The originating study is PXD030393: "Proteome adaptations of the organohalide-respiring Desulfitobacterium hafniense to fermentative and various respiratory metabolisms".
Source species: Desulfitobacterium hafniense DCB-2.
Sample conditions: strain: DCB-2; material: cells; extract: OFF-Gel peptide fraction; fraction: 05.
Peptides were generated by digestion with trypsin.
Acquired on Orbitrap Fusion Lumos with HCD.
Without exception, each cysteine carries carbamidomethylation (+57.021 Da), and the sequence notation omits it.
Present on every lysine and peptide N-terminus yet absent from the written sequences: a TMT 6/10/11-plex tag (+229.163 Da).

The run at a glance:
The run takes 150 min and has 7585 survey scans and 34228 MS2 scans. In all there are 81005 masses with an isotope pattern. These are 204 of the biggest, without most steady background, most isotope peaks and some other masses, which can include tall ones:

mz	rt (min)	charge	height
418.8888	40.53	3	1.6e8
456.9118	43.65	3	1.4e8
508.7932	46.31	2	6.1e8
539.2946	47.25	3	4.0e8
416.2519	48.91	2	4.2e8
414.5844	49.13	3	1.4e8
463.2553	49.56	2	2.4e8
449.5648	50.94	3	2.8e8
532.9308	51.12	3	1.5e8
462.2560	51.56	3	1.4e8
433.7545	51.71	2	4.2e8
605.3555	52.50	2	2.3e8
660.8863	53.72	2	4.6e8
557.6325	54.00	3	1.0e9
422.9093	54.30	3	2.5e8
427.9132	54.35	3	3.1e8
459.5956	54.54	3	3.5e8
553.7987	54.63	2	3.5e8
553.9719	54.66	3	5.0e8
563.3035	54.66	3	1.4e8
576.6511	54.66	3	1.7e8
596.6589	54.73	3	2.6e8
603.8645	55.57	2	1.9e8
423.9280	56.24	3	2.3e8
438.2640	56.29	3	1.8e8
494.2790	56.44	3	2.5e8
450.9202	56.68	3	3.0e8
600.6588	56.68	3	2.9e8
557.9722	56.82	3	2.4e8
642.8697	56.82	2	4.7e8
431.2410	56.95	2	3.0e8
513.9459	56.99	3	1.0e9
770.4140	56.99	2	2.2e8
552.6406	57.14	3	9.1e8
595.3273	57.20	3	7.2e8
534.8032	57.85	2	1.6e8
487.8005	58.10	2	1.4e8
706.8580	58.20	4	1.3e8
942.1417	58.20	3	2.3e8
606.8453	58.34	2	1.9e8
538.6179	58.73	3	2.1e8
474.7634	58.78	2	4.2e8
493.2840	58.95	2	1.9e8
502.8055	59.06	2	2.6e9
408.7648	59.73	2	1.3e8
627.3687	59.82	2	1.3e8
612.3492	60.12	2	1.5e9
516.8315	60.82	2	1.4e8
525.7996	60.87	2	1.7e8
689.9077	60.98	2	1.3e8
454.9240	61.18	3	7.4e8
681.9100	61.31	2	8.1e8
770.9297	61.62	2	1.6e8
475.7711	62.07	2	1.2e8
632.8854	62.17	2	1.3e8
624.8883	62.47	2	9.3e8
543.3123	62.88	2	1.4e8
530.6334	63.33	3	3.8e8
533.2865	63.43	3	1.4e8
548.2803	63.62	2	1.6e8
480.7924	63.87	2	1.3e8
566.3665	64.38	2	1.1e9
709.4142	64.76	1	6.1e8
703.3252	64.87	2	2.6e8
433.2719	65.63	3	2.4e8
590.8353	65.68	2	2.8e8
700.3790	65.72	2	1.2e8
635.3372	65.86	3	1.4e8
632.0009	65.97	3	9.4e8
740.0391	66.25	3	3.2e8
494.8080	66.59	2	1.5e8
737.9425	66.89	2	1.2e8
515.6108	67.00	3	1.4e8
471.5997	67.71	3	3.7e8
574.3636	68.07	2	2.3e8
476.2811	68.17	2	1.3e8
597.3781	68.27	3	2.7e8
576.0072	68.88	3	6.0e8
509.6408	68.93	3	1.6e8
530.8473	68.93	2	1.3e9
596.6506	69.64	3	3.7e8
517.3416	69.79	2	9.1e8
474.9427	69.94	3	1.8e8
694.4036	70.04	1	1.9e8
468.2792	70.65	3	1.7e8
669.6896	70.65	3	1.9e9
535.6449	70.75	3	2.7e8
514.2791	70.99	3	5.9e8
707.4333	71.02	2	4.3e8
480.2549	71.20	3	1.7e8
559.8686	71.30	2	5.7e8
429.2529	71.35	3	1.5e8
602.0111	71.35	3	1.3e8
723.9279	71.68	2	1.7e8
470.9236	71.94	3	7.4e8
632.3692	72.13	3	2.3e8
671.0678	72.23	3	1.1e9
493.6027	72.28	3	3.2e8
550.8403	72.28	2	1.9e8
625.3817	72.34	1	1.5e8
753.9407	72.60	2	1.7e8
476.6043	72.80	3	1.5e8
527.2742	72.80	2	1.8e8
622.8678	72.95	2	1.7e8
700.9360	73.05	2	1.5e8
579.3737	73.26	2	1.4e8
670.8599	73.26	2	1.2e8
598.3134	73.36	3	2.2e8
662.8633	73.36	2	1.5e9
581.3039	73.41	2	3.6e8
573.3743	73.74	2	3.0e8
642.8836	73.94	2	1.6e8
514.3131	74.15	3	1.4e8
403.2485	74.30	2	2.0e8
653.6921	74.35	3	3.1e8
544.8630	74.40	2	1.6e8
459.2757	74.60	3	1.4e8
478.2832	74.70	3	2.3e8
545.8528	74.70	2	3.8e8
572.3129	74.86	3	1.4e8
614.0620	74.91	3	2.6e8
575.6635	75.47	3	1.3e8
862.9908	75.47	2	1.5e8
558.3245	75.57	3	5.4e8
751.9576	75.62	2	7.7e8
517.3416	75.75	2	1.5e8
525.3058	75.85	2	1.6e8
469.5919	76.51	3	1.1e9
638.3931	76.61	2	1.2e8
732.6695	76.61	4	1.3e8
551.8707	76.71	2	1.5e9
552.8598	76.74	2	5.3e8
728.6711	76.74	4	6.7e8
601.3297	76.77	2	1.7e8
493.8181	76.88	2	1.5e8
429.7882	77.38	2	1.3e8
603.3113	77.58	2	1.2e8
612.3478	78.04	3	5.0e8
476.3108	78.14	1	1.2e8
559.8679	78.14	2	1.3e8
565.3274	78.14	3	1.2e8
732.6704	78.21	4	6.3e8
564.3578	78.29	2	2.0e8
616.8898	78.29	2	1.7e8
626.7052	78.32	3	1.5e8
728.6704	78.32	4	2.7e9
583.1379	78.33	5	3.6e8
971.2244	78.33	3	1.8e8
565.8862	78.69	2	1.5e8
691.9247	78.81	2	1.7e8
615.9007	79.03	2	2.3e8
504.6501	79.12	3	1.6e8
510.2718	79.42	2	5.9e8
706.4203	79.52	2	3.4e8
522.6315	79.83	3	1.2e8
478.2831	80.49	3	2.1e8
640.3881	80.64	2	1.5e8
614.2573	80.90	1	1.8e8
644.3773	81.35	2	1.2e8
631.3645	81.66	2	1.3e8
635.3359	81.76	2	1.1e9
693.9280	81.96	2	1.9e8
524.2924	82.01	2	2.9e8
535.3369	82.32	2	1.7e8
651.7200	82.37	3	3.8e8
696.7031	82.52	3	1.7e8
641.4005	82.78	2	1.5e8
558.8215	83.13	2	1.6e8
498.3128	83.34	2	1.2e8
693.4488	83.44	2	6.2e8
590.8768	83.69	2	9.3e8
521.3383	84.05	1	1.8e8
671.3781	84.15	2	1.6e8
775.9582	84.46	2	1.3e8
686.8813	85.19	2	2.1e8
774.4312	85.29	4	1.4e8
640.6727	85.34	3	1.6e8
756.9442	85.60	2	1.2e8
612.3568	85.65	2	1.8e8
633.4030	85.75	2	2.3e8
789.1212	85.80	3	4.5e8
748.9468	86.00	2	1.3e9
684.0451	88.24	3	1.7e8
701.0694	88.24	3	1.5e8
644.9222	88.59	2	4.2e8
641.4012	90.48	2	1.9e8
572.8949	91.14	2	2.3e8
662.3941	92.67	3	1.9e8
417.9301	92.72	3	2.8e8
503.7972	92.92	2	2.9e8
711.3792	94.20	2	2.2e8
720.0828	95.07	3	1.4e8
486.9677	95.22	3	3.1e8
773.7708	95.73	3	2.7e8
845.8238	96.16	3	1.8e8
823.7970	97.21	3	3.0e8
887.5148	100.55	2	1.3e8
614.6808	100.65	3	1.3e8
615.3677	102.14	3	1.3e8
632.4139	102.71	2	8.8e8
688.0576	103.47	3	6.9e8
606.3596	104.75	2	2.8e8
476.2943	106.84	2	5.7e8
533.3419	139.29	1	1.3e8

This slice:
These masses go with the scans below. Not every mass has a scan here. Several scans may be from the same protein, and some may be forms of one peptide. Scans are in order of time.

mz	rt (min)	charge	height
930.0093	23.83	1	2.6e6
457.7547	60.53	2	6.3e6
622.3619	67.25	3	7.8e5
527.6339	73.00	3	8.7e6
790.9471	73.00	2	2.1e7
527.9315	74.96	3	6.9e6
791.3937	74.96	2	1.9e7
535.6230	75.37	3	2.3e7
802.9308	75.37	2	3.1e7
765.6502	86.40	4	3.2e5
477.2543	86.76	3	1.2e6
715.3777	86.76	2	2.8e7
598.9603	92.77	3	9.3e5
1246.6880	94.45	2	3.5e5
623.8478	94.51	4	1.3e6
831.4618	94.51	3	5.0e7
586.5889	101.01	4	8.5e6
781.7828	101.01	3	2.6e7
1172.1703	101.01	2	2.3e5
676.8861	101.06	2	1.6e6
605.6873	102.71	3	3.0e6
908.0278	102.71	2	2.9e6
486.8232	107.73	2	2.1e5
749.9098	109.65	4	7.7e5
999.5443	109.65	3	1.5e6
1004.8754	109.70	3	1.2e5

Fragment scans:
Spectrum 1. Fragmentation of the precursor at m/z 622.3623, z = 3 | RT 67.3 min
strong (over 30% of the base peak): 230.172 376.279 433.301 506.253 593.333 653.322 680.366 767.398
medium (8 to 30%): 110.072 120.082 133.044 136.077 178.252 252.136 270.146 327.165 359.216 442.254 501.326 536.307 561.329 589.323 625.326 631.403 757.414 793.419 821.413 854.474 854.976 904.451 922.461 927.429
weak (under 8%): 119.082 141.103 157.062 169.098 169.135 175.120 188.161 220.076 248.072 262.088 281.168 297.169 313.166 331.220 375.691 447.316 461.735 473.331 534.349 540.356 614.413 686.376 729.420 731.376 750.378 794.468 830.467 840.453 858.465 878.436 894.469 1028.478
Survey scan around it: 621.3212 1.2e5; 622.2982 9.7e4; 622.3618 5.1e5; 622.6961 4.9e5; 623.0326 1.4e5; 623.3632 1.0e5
Ion assignments: 376.28 y1 +K; 534.35 y3 +GT; 631.40 y4 +P; 794.47 y5 +Y; 331.22 b1 +T; 501.33 b3 +AV; 614.41 b4 +I; 536.31 b8²⁺; 473.33 a3; 136.08 immonium Y; 230.17 cleaved tag
Candidate peptides: {"TAVIERGDYPGTK": "good, 90%"}
From: Electron-transferring-flavoprotein dehydrogenase (Dhaf_2774, B8FX79)

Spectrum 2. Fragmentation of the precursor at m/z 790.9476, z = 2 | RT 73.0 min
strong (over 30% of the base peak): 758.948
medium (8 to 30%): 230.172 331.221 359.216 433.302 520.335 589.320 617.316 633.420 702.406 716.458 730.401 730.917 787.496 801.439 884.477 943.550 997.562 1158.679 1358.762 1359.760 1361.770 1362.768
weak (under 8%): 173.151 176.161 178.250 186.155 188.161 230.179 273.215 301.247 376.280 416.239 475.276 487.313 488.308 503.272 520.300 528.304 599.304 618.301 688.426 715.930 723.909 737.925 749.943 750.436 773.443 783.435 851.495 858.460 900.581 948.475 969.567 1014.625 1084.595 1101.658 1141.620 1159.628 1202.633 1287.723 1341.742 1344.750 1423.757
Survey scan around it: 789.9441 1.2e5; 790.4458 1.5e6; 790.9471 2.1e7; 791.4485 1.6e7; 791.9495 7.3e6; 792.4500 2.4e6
Ion assignments: 376.28 y1 +K; 433.30 y2 +G; 520.34 y3 +S; 633.42 y4 +I; 851.50 y6 +AM(ox); 359.22 b1 +E; 416.24 b2 +G; 503.27 b3 +S; 617.32 b4 +N; 730.40 b5 +L; 801.44 b6 +A; 948.48 b7 +M(ox); 716.46 y5-CH4SO; 787.50 y6-CH4SO; 900.58 y7-CH4SO; 1014.63 y8-CH4SO; 1101.66 y9-CH4SO; 1158.68 y10-CH4SO; 599.30 b4-H2O; 783.44 b6-H2O; 884.48 b7-CH4SO; 997.56 b8-CH4SO; 1084.60 b9-CH4SO; 1141.62 b10-CH4SO; 331.22 a1; 475.28 a3; 589.32 a4; 702.41 a5; 773.44 a6; 758.95 p-CH4SO²⁺; 230.17 cleaved tag
Candidate peptides: {"EGSNLAM(ox)ISGK": "firm, 99%"}
From: Electron-transferring-flavoprotein dehydrogenase (Dhaf_2774, B8FX79)

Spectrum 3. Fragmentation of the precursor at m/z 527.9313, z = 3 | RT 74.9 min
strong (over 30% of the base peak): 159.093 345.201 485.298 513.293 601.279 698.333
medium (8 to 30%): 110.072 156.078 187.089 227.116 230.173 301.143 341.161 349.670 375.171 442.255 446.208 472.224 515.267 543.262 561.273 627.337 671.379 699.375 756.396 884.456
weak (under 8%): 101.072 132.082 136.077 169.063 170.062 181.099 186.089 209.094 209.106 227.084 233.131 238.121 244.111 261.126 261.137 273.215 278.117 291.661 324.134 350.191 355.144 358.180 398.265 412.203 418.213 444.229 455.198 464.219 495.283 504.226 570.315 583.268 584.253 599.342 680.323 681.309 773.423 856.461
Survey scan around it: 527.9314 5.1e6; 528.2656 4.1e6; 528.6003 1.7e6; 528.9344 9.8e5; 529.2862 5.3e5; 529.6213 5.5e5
Ion assignments: 156.08 y1 +H; 227.12 y2 +A; 341.16 y3 +N; 504.23 y4 +Y; 601.28 y5 +P; 301.14 y5²⁺; 698.33 y6 +P; 349.67 y6²⁺; 345.20 b1 +D; 442.26 b2 +P; 513.29 b3 +A; 699.38 b4 +W; 756.40 b5 +G; 884.46 b6 +Q; 209.11 y2-H2O; 324.13 y3-NH3; 584.25 y5-NH3; 681.31 y6-NH3; 495.28 b3-H2O; 485.30 a3; 671.38 a4; 856.46 a6; 186.09 int(GQ); 233.13 int(PY-CO); 244.11 int(WG); 261.13 int(PY); 278.12 int(YN); 358.18 int(PPY); 375.17 int(PYN); 412.20 int(PAWG); 446.21 int(PYNA); 472.22 int(PPYN); 543.26 int(PPYNA); 101.07 immonium Q; 110.07 immonium H; 136.08 immonium Y; 159.09 immonium W; 230.17 cleaved tag
Candidate peptides: {"DPAWGQPPYNAH": "firm, 99%"}
From: Electron-transferring-flavoprotein dehydrogenase (Dhaf_2774, B8FX79)

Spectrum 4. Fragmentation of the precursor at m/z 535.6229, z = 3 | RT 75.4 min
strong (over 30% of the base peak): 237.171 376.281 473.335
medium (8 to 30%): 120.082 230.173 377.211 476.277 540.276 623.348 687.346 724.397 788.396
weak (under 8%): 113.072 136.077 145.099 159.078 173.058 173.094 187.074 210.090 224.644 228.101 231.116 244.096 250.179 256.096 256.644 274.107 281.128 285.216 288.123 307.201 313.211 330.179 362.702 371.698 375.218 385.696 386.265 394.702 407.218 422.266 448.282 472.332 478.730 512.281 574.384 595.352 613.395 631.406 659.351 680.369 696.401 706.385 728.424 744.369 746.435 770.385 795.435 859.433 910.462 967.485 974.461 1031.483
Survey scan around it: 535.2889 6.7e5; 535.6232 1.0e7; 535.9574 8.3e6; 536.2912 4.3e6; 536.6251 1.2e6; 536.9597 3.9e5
Ion assignments: 376.28 y1 +K; 473.34 y2 +P; 237.17 y2²⁺; 574.38 y3 +T; 631.41 y4 +G; 746.44 y5 +D; 377.21 b1 +M(ox); 540.28 b2 +Y; 687.35 b3 +F; 788.40 b4 +T; 859.43 b5 +A; 974.46 b6 +D; 1031.48 b7 +G; 613.40 y4-H2O; 307.20 y4-H2O²⁺; 728.42 y5-H2O; 476.28 b2-CH4SO; 623.35 b3-CH4SO; 724.40 b4-CH4SO; 770.39 b4-H2O; 795.44 b5-CH4SO; 910.46 b6-CH4SO; 967.49 b7-CH4SO; 512.28 a2; 659.35 a3; 145.10 int(TA-CO); 159.08 int(GT); 173.06 int(DG); 173.09 int(TA); 187.07 int(AD); 244.10 int(ADG); 256.10 int(DGT-H2O); 274.11 int(DGT); 288.12 int(TAD); 120.08 immonium F; 136.08 immonium Y; 230.17 cleaved tag
Candidate peptides: {"M(ox)YFTADGTPK": "firm, 99%"}
From: Electron-transferring-flavoprotein dehydrogenase (Dhaf_2774, B8FX79)

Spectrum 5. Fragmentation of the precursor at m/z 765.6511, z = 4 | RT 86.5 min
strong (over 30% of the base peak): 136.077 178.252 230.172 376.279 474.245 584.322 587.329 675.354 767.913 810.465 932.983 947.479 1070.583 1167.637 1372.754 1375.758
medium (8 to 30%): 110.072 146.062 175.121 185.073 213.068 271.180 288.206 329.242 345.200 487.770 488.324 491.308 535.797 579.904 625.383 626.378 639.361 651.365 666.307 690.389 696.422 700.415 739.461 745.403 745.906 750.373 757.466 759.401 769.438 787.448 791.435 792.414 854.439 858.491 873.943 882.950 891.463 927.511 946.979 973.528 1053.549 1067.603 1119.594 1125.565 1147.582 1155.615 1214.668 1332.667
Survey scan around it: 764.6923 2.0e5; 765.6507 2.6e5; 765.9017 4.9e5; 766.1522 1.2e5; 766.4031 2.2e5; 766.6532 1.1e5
Ion assignments: 175.12 y1 +R; 288.21 y2 +L; 488.32 y4 +TV; 625.38 y5 +H; 696.42 y6 +A; 810.47 y7 +N; 973.53 y8 +Y; 1070.58 y9 +P; 535.80 y9²⁺; 1167.64 y10 +P; 584.32 y10²⁺; 345.20 b1 +D; 474.25 b2 +E; 587.33 b3 +I; 700.42 b4 +L; 787.45 b5 +S; 858.49 b6 +A; 675.35 b10²⁺; 759.40 b12²⁺ +PA; 854.44 b13²⁺ +W(kyn); 882.95 b14²⁺ +G; 946.98 b15²⁺ +Q; 1125.57 b18²⁺ +PPY; 271.18 y2-NH3; 1053.55 y9-NH3; 769.44 b5-H2O; 1332.67 b10-NH3; 873.94 b14-H2O²⁺; 110.07 immonium H; 136.08 immonium Y; 230.17 cleaved tag; 947.48 b15²⁺ iso1
Candidate peptides: {"DEILSAGYRDPAW(kyn)GQPPYNAHTVLR": "good, 90%"}
From: Electron-transferring-flavoprotein dehydrogenase (Dhaf_2774, B8FX79)

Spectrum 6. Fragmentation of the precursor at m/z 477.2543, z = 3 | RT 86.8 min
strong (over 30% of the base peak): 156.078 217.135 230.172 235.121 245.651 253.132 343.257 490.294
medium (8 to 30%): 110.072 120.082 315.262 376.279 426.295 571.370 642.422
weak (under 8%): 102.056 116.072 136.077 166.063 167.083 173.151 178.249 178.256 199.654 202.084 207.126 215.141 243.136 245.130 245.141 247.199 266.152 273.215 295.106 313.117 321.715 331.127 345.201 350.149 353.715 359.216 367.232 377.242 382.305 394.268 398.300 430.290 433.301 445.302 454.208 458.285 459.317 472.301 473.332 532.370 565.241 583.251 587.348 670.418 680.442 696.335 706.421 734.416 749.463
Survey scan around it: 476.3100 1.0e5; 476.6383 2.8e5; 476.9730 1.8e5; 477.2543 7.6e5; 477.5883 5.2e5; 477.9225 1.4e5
Ion assignments: 156.08 y1 +H; 253.13 y2 +P; 454.21 y4 +SN; 583.25 y5 +E; 696.34 y6 +I; 343.26 b1 +L; 490.29 b2 +M(ox); 587.35 b3 +P; 734.42 b4 +F; 235.12 y2-H2O; 350.15 y3-NH3; 565.24 y5-H2O; 426.30 b2-CH4SO; 670.42 b4-CH4SO; 315.26 a1; 706.42 a4; 202.08 int(SN); 215.14 int(IE-CO); 217.14 int(PF-CO); 243.14 int(IE); 245.13 int(PF); 313.12 int(ESN-H2O); 331.13 int(ESN); 102.06 immonium E; 110.07 immonium H; 120.08 immonium F; 230.17 cleaved tag
Candidate peptides: {"LM(ox)PFIESNPH": "firm, 99%"}
From: Electron-transferring-flavoprotein dehydrogenase (Dhaf_2774, B8FX79)

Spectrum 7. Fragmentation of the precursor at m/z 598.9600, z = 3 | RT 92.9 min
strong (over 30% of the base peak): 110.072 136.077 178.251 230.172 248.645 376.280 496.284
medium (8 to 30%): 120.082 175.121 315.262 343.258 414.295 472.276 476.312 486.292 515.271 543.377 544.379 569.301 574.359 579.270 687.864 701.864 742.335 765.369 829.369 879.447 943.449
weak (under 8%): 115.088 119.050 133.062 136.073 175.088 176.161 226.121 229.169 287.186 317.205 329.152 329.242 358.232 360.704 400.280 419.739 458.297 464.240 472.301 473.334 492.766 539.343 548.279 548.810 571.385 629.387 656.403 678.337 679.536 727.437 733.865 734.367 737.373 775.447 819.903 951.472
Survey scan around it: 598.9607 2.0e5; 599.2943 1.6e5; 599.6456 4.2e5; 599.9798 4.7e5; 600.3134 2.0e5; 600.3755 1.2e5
Ion assignments: -
Candidate peptides: not identified

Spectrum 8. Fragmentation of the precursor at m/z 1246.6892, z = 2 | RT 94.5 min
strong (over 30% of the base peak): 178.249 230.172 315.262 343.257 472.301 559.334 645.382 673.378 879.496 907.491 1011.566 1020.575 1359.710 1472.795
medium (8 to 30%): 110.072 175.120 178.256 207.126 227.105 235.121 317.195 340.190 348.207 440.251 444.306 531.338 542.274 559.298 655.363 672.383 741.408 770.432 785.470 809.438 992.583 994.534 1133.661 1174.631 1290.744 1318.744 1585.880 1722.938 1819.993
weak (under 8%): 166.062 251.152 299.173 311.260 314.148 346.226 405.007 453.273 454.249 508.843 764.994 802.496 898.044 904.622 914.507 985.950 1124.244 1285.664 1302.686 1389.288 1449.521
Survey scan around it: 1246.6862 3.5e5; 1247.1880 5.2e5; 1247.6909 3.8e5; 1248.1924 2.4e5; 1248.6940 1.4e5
Ion assignments: 175.12 y1 +R; 317.20 y3 +AA; 559.30 y5 +NQ; 672.38 y6 +L; 785.47 y7 +I; 914.51 y8 +E; 1011.57 y9 +P; 1174.63 y10 +Y; 1302.69 y11 +Q; 1359.71 y12 +G; 1472.80 y13 +L; 1585.88 y14 +L; 1722.94 y15 +H; 1819.99 y16 +P; 343.26 b1 +I; 472.30 b2 +E; 559.33 b3 +S; 673.38 b4 +N; 770.43 b5 +P; 907.49 b6 +H; 1020.58 b7 +L; 1133.66 b8 +L; 1318.74 b10 +GQ; 741.41 b11²⁺ +Y; 542.27 y5-NH3; 994.53 y9-NH3; 1285.66 y11-NH3; 655.36 b4-H2O; 315.26 a1; 444.31 a2; 531.34 a3; 645.38 a4; 879.50 a6; 992.58 a7; 1290.74 a10; 207.13 int(PH-CO); 227.11 int(PE); 235.12 int(PH); 251.15 int(HL); 299.17 int(LGQ); 314.15 int(NQA); 340.19 int(PEI); 348.21 int(PHL); 453.27 int(PEIL); 110.07 immonium H; 230.17 cleaved tag
Candidate peptides: {"IESNPHLLGQYPEILNQAAR": "firm, 99%"}
From: Electron-transferring-flavoprotein dehydrogenase (Dhaf_2774, B8FX79)

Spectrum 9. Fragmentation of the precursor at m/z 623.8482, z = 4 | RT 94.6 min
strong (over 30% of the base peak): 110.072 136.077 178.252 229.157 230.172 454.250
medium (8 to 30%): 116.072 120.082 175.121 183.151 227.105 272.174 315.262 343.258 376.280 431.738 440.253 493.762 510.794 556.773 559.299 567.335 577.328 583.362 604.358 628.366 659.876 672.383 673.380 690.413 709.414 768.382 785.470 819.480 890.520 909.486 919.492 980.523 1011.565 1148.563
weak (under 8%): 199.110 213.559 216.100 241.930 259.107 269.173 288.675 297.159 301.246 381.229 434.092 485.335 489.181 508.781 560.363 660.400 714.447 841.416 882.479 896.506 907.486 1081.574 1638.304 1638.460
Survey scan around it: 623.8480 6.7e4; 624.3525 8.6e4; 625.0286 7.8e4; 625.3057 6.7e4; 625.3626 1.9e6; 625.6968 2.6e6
Same neutral mass as scan 8, at another charge and at about the same time. Recurring here: that scan's b1, b4, b6, y1, y5, y6, y7 and y9.
Ion assignments: 175.12 y1 +R; 559.30 y5; 672.38 y6 +L; 785.47 y7 +I; 1011.57 y9 +PE; 343.26 b1 +I; 673.38 b4 +ESN; 907.49 b6 +PH; 454.25 b6²⁺; 510.79 b7²⁺ +L; 567.34 b8²⁺ +L; 659.88 b10²⁺ +GQ; 896.51 y8-H2O; 315.26 a1; 110.07 immonium H; 136.08 immonium Y; 230.17 cleaved tag
Candidate peptides: {"IESNPHLLGQYPEILNQAAR": "firm, 99%"}
From: Electron-transferring-flavoprotein dehydrogenase (Dhaf_2774, B8FX79)

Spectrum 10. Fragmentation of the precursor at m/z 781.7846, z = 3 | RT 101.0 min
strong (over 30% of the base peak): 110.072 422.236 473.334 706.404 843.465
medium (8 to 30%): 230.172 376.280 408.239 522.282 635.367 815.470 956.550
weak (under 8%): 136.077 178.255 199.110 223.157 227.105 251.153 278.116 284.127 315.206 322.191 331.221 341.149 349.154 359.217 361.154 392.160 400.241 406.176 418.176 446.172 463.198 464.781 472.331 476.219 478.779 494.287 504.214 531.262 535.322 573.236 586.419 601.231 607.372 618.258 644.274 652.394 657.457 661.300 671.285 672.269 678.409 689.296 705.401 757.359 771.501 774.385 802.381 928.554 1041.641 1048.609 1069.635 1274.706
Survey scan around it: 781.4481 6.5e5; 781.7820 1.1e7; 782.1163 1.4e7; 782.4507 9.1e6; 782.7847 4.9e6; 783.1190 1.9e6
Ion assignments: 376.28 y1 +K; 473.33 y2 +P; 586.42 y3 +I; 657.46 y4 +A; 771.50 y5 +N; 1048.61 y8 +GGY; 1274.71 y10 +PE; 359.22 b1 +E; 522.28 b2 +Y; 635.37 b3 +L; 706.40 b4 +A; 843.47 b5 +H; 422.24 b5²⁺; 956.55 b6 +L; 478.78 b6²⁺; 1069.64 b7 +I; 535.32 b7²⁺; 331.22 a1; 494.29 a2; 607.37 a3; 678.41 a4; 815.47 a5; 928.55 a6; 1041.64 a7; 199.11 int(PE-CO); 223.16 int(HL-CO); 227.11 int(PE); 251.15 int(HL); 278.12 int(YN); 284.13 int(PEG); 322.19 int(LAH); 341.15 int(PEGG); 349.15 int(YNA); 392.16 int(GGYN); 406.18 int(GYNA); 504.21 int(PEGGY); 618.26 int(PEGGYN); 110.07 immonium H; 136.08 immonium Y; 230.17 cleaved tag
Candidate peptides: {"EYLAHLIPEGGYNAIPK": "firm, 99%"}
From: Electron-transferring-flavoprotein dehydrogenase (Dhaf_2774, B8FX79)

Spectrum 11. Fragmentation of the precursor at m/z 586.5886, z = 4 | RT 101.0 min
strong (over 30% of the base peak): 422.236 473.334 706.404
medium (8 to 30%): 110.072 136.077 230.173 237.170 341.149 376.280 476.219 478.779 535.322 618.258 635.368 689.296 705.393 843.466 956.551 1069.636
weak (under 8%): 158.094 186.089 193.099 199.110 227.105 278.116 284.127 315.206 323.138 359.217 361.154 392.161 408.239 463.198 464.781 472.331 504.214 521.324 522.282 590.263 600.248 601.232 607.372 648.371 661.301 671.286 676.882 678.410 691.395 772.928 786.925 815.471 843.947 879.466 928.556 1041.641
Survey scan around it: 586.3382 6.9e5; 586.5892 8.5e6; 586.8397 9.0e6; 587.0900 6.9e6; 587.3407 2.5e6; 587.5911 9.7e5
The same neutral mass as scan 10, in a different charge state and at about the same time. The peaks in common include scan 10's b5, b5²⁺, b6, b6²⁺, b7, b7²⁺, y1 and y2.
Ion assignments: 376.28 y1 +K; 473.33 y2 +P; 237.17 y2²⁺; 359.22 b1 +E; 522.28 b2 +Y; 635.37 b3 +L; 706.40 b4 +A; 843.47 b5 +H; 422.24 b5²⁺; 956.55 b6 +L; 478.78 b6²⁺; 1069.64 b7 +I; 535.32 b7²⁺; 648.37 b9²⁺ +PE; 676.88 b10²⁺ +G; 705.39 b11²⁺ +G; 786.93 b12²⁺ +Y; 843.95 b13²⁺ +N; 879.47 b14²⁺ +A; 607.37 a3; 678.41 a4; 815.47 a5; 928.56 a6; 1041.64 a7; 158.09 int(NA-CO); 186.09 int(NA); 199.11 int(PE-CO); 227.11 int(PE); 278.12 int(YN); 284.13 int(PEG); 341.15 int(PEGG); 392.16 int(GGYN); 504.21 int(PEGGY); 618.26 int(PEGGYN); 110.07 immonium H; 136.08 immonium Y; 230.17 cleaved tag
Candidate peptides: {"EYLAHLIPEGGYNAIPK": "firm, 99%"}
From: Electron-transferring-flavoprotein dehydrogenase (Dhaf_2774, B8FX79)

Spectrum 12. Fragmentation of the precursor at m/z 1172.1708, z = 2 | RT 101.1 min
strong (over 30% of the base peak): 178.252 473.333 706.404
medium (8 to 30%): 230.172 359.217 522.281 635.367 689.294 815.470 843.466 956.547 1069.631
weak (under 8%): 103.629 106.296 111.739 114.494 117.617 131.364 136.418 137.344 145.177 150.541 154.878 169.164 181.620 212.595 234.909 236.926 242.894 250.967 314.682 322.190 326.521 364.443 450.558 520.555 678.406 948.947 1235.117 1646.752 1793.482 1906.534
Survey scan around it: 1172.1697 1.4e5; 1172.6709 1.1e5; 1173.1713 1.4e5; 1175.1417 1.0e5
Same neutral mass as scan 11, at another charge and at about the same time. Shared peaks include scan 11's b1, b2, b3, b4, b5, b6, b7 and y2.
Ion assignments: 473.33 y2 +PK; 359.22 b1 +E; 522.28 b2 +Y; 635.37 b3 +L; 706.40 b4 +A; 843.47 b5 +H; 956.55 b6 +L; 1069.63 b7 +I; 678.41 a4; 815.47 a5; 322.19 int(LAH); 230.17 cleaved tag
Candidate peptides: {"EYLAHLIPEGGYNAIPK": "firm, 99%"}
From: Electron-transferring-flavoprotein dehydrogenase (Dhaf_2774, B8FX79)

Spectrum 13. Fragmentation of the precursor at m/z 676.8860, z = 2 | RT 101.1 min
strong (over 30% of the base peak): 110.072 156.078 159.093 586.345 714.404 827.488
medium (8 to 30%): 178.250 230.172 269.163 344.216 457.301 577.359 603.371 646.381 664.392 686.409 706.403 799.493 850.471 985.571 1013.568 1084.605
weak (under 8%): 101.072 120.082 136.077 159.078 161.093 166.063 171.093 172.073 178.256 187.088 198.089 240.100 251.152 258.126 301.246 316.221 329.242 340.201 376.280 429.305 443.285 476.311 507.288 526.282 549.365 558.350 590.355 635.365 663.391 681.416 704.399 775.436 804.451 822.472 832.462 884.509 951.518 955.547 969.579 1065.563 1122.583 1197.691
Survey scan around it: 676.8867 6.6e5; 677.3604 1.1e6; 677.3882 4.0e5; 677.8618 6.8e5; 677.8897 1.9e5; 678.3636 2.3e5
Ion assignments: 156.08 y1 +H; 269.16 y2 +L; 340.20 y3 +A; 526.28 y4 +W; 344.22 b1 +N; 457.30 b2 +I; 586.35 b3 +E; 714.40 b4 +Q; 827.49 b5 +I; 1013.57 b6 +W; 1084.61 b7 +A; 1197.69 b8 +L; 251.15 y2-H2O; 316.22 a1; 429.31 a2; 558.35 a3; 686.41 a4; 799.49 a5; 985.57 a6; 258.13 int(WA); 101.07 immonium Q; 110.07 immonium H; 159.09 immonium W; 230.17 cleaved tag
Candidate peptides: {"NIEQIWALH": "firm, 99%"}
From: PhoH family protein (Dhaf_3602, B8FQT2)

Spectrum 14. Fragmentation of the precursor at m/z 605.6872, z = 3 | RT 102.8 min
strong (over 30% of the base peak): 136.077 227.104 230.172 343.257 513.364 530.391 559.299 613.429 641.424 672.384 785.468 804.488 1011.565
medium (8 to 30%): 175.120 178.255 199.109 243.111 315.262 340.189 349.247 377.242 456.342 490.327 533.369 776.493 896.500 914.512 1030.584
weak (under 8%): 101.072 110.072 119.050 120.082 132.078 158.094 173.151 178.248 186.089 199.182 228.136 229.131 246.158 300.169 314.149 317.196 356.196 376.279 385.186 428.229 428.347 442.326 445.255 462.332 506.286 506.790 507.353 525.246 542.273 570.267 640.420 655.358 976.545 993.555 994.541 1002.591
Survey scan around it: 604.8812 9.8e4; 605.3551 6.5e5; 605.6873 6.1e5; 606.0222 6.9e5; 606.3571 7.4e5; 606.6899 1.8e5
Relative to scan 9, this peptide measures about 677.32 Da lighter. Shared peaks include that scan's b1, y1, y5, y6, y7 and y9.
Ion assignments: 175.12 y1 +R; 246.16 y2 +A; 317.20 y3 +A; 445.26 y4 +Q; 559.30 y5 +N; 672.38 y6 +L; 785.47 y7 +I; 914.51 y8 +E; 1011.57 y9 +P; 506.29 y9²⁺; 343.26 b1 +L; 456.34 b2 +L; 513.36 b3 +G; 641.42 b4 +Q; 804.49 b5 +Y; 1030.58 b7 +PE; 158.09 y1-NH3; 229.13 y2-NH3; 300.17 y3-NH3; 428.23 y4-NH3; 542.27 y5-NH3; 655.36 y6-NH3; 896.50 y8-H2O; 993.56 y9-H2O; 994.54 y9-NH3; 315.26 a1; 428.35 a2; 613.43 a4; 776.49 a5; 1002.59 a7; 186.09 int(GQ); 199.11 int(PE-CO); 227.10 int(PE); 228.14 int(LN); 243.11 int(NQ); 314.15 int(NQA); 340.19 int(PEI); 356.20 int(LNQ); 385.19 int(NQAA); 101.07 immonium Q; 136.08 immonium Y; 230.17 cleaved tag
Candidate peptides: {"LLGQYPEILNQAAR": "firm, 99%"}
From: Electron-transferring-flavoprotein dehydrogenase (Dhaf_2774, B8FX79)

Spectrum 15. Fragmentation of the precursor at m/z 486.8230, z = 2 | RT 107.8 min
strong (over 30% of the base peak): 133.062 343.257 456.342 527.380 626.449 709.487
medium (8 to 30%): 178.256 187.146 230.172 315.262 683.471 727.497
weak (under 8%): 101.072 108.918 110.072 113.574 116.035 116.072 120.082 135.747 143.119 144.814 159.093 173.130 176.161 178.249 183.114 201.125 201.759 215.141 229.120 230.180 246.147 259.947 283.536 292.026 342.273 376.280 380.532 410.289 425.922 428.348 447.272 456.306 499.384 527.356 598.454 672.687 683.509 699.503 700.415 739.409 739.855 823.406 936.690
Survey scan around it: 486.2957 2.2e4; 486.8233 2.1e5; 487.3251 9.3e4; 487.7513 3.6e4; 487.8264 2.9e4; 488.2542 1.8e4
Ion assignments: 133.06 y1 +N; 246.15 y2 +L; 343.26 b1 +I; 456.34 b2 +L; 527.38 b3 +A; 626.45 b4 +V; 727.50 b5 +T; 116.04 y1-NH3; 229.12 y2-NH3; 709.49 b5-H2O; 315.26 a1; 428.35 a2; 499.38 a3; 598.45 a4; 699.50 a5; 173.13 int(VT-CO); 183.11 int(VT-H2O); 187.15 int(TL-CO); 201.13 int(VT); 215.14 int(TL); 230.17 cleaved tag
Candidate peptides: {"ILAVTLN": "firm, 99%"}
From: PhoH family protein (Dhaf_3602, B8FQT2)

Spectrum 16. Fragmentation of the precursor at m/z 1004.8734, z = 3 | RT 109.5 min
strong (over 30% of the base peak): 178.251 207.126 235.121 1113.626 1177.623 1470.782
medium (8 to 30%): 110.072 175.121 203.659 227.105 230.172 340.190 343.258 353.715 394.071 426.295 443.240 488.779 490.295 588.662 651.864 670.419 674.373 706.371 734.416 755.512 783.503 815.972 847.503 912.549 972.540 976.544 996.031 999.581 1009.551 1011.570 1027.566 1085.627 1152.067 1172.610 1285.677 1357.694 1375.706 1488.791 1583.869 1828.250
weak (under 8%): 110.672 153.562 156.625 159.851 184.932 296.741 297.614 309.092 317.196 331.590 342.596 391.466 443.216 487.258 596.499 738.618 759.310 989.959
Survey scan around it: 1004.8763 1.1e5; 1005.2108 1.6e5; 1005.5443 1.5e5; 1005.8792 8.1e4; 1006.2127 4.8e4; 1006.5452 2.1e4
Compared with scan 6, this peptide measures about 1582.86 Da heavier. Shared peaks include scan 6's b1, b2 and b4.
Ion assignments: 175.12 y1 +R; 317.20 y3 +AA; 1027.57 y9; 1375.71 y12 +GQY; 1488.79 y13 +L; 343.26 b1 +L; 490.30 b2 +M(ox); 734.42 b4 +PF; 847.50 b5 +I; 976.54 b6 +E; 1177.62 b8 +SN; 706.37 b10²⁺ +PH; 1009.55 y9-H2O; 1172.61 y10-H2O; 1357.69 y12-H2O; 1470.78 y13-H2O; 1583.87 y14-H2O; 426.30 b2-CH4SO; 670.42 b4-CH4SO; 783.50 b5-CH4SO; 912.55 b6-CH4SO; 999.58 b7-CH4SO; 1113.63 b8-CH4SO; 487.26 int(PFIE); 110.07 immonium H; 230.17 cleaved tag
Candidate peptides: {"LM(ox)PFIESNPHLLGQYP(ox)EILNQAAR": "tentative, 60%"}
From: Electron-transferring-flavoprotein dehydrogenase (Dhaf_2774, B8FX79), if the peptide is right

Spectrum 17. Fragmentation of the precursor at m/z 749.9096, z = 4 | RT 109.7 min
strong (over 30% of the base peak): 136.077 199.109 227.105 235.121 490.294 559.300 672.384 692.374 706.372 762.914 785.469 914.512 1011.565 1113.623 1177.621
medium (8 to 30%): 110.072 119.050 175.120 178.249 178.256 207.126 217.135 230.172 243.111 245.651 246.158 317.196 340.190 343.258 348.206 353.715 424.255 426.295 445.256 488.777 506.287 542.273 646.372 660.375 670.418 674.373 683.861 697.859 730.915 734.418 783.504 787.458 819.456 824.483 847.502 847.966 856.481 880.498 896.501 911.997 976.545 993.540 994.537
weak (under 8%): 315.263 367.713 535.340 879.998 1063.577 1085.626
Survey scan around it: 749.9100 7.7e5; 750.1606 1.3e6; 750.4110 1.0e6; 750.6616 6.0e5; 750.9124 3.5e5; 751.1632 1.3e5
Relative to scan 6, this peptide measures about 1566.87 Da heavier. The peaks in common include that scan's b1, b2 and b4.
Ion assignments: 175.12 y1 +R; 246.16 y2 +A; 317.20 y3 +A; 445.26 y4 +Q; 559.30 y5 +N; 672.38 y6 +L; 785.47 y7 +I; 914.51 y8 +E; 1011.57 y9 +P; 506.29 y9²⁺; 343.26 b1 +L; 490.29 b2 +M(ox); 734.42 b4 +PF; 847.50 b5 +I; 976.55 b6 +E; 1063.58 b7 +S; 1177.62 b8 +N; 706.37 b10²⁺ +PH; 762.91 b11²⁺ +L; 819.46 b12²⁺ +L; 847.97 b13²⁺ +G; 912.00 b14²⁺ +Q; 542.27 y5-NH3; 896.50 y8-H2O; 994.54 y9-NH3; 426.30 b2-CH4SO; 670.42 b4-CH4SO; 783.50 b5-CH4SO; 1113.62 b8-CH4SO; 697.86 b10-NH3²⁺; 315.26 a1; 199.11 int(PE-CO); 207.13 int(PH-CO); 227.11 int(PE); 235.12 int(PH); 243.11 int(NQ); 340.19 int(PEI); 348.21 int(PHL); 646.37 int(PHLLGQ); 110.07 immonium H; 136.08 immonium Y; 230.17 cleaved tag
Candidate peptides: {"LM(ox)PFIESNPHLLGQYPEILNQAAR": "firm, 99%"}
From: Electron-transferring-flavoprotein dehydrogenase (Dhaf_2774, B8FX79)

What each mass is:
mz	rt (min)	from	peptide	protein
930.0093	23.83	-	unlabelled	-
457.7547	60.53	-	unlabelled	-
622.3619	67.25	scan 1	TAVIERGDYPGTK	Electron-transferring-flavoprotein dehydrogenase (B8FX79)
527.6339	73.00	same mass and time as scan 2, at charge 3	EGSNLAM(ox)ISGK	Electron-transferring-flavoprotein dehydrogenase (B8FX79)
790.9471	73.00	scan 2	EGSNLAM(ox)ISGK	Electron-transferring-flavoprotein dehydrogenase (B8FX79)
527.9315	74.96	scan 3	DPAWGQPPYNAH	Electron-transferring-flavoprotein dehydrogenase (B8FX79)
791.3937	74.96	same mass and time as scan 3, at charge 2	DPAWGQPPYNAH	Electron-transferring-flavoprotein dehydrogenase (B8FX79)
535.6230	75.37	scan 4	M(ox)YFTADGTPK	Electron-transferring-flavoprotein dehydrogenase (B8FX79)
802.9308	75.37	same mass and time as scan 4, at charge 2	M(ox)YFTADGTPK	Electron-transferring-flavoprotein dehydrogenase (B8FX79)
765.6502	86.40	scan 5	DEILSAGYRDPAW(kyn)GQPPYNAHTVLR	Electron-transferring-flavoprotein dehydrogenase (B8FX79)
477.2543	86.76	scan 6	LM(ox)PFIESNPH	Electron-transferring-flavoprotein dehydrogenase (B8FX79)
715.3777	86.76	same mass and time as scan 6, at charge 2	LM(ox)PFIESNPH	Electron-transferring-flavoprotein dehydrogenase (B8FX79)
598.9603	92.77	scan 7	unlabelled	-
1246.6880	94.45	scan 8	IESNPHLLGQYPEILNQAAR	Electron-transferring-flavoprotein dehydrogenase (B8FX79)
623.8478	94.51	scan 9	IESNPHLLGQYPEILNQAAR	Electron-transferring-flavoprotein dehydrogenase (B8FX79)
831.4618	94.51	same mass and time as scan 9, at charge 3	IESNPHLLGQYPEILNQAAR	Electron-transferring-flavoprotein dehydrogenase (B8FX79)
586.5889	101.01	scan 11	EYLAHLIPEGGYNAIPK	Electron-transferring-flavoprotein dehydrogenase (B8FX79)
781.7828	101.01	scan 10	EYLAHLIPEGGYNAIPK	Electron-transferring-flavoprotein dehydrogenase (B8FX79)
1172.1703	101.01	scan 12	EYLAHLIPEGGYNAIPK	Electron-transferring-flavoprotein dehydrogenase (B8FX79)
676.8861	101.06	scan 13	NIEQIWALH	PhoH family protein (B8FQT2)
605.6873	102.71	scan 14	LLGQYPEILNQAAR	Electron-transferring-flavoprotein dehydrogenase (B8FX79)
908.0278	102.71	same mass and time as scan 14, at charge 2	LLGQYPEILNQAAR	Electron-transferring-flavoprotein dehydrogenase (B8FX79)
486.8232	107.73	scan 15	ILAVTLN	PhoH family protein (B8FQT2)
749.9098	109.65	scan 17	LM(ox)PFIESNPHLLGQYPEILNQAAR	Electron-transferring-flavoprotein dehydrogenase (B8FX79)
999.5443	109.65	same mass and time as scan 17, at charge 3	LM(ox)PFIESNPHLLGQYPEILNQAAR	Electron-transferring-flavoprotein dehydrogenase (B8FX79)
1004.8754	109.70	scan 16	LM(ox)PFIESNPHLLGQYP(ox)EILNQAAR (uncertain)	Electron-transferring-flavoprotein dehydrogenase (B8FX79), if the peptide is right

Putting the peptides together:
- Scans 1, 2, 3, 4, 5, 6, 8, 9, 10, 11, 12, 14 and 17: 10 peptides of Electron-transferring-flavoprotein dehydrogenase (Dhaf_2774, B8FX79). These scans cover residues 29-41, 81-105, 275-291, 313-323 and 365-398 of its 430 residues. Scan 16 may belong here too.
- Scans 13 and 15: 2 peptides of PhoH family protein (Dhaf_3602, B8FQT2). These scans cover residues 104-110 and 225-233 of its 441 residues.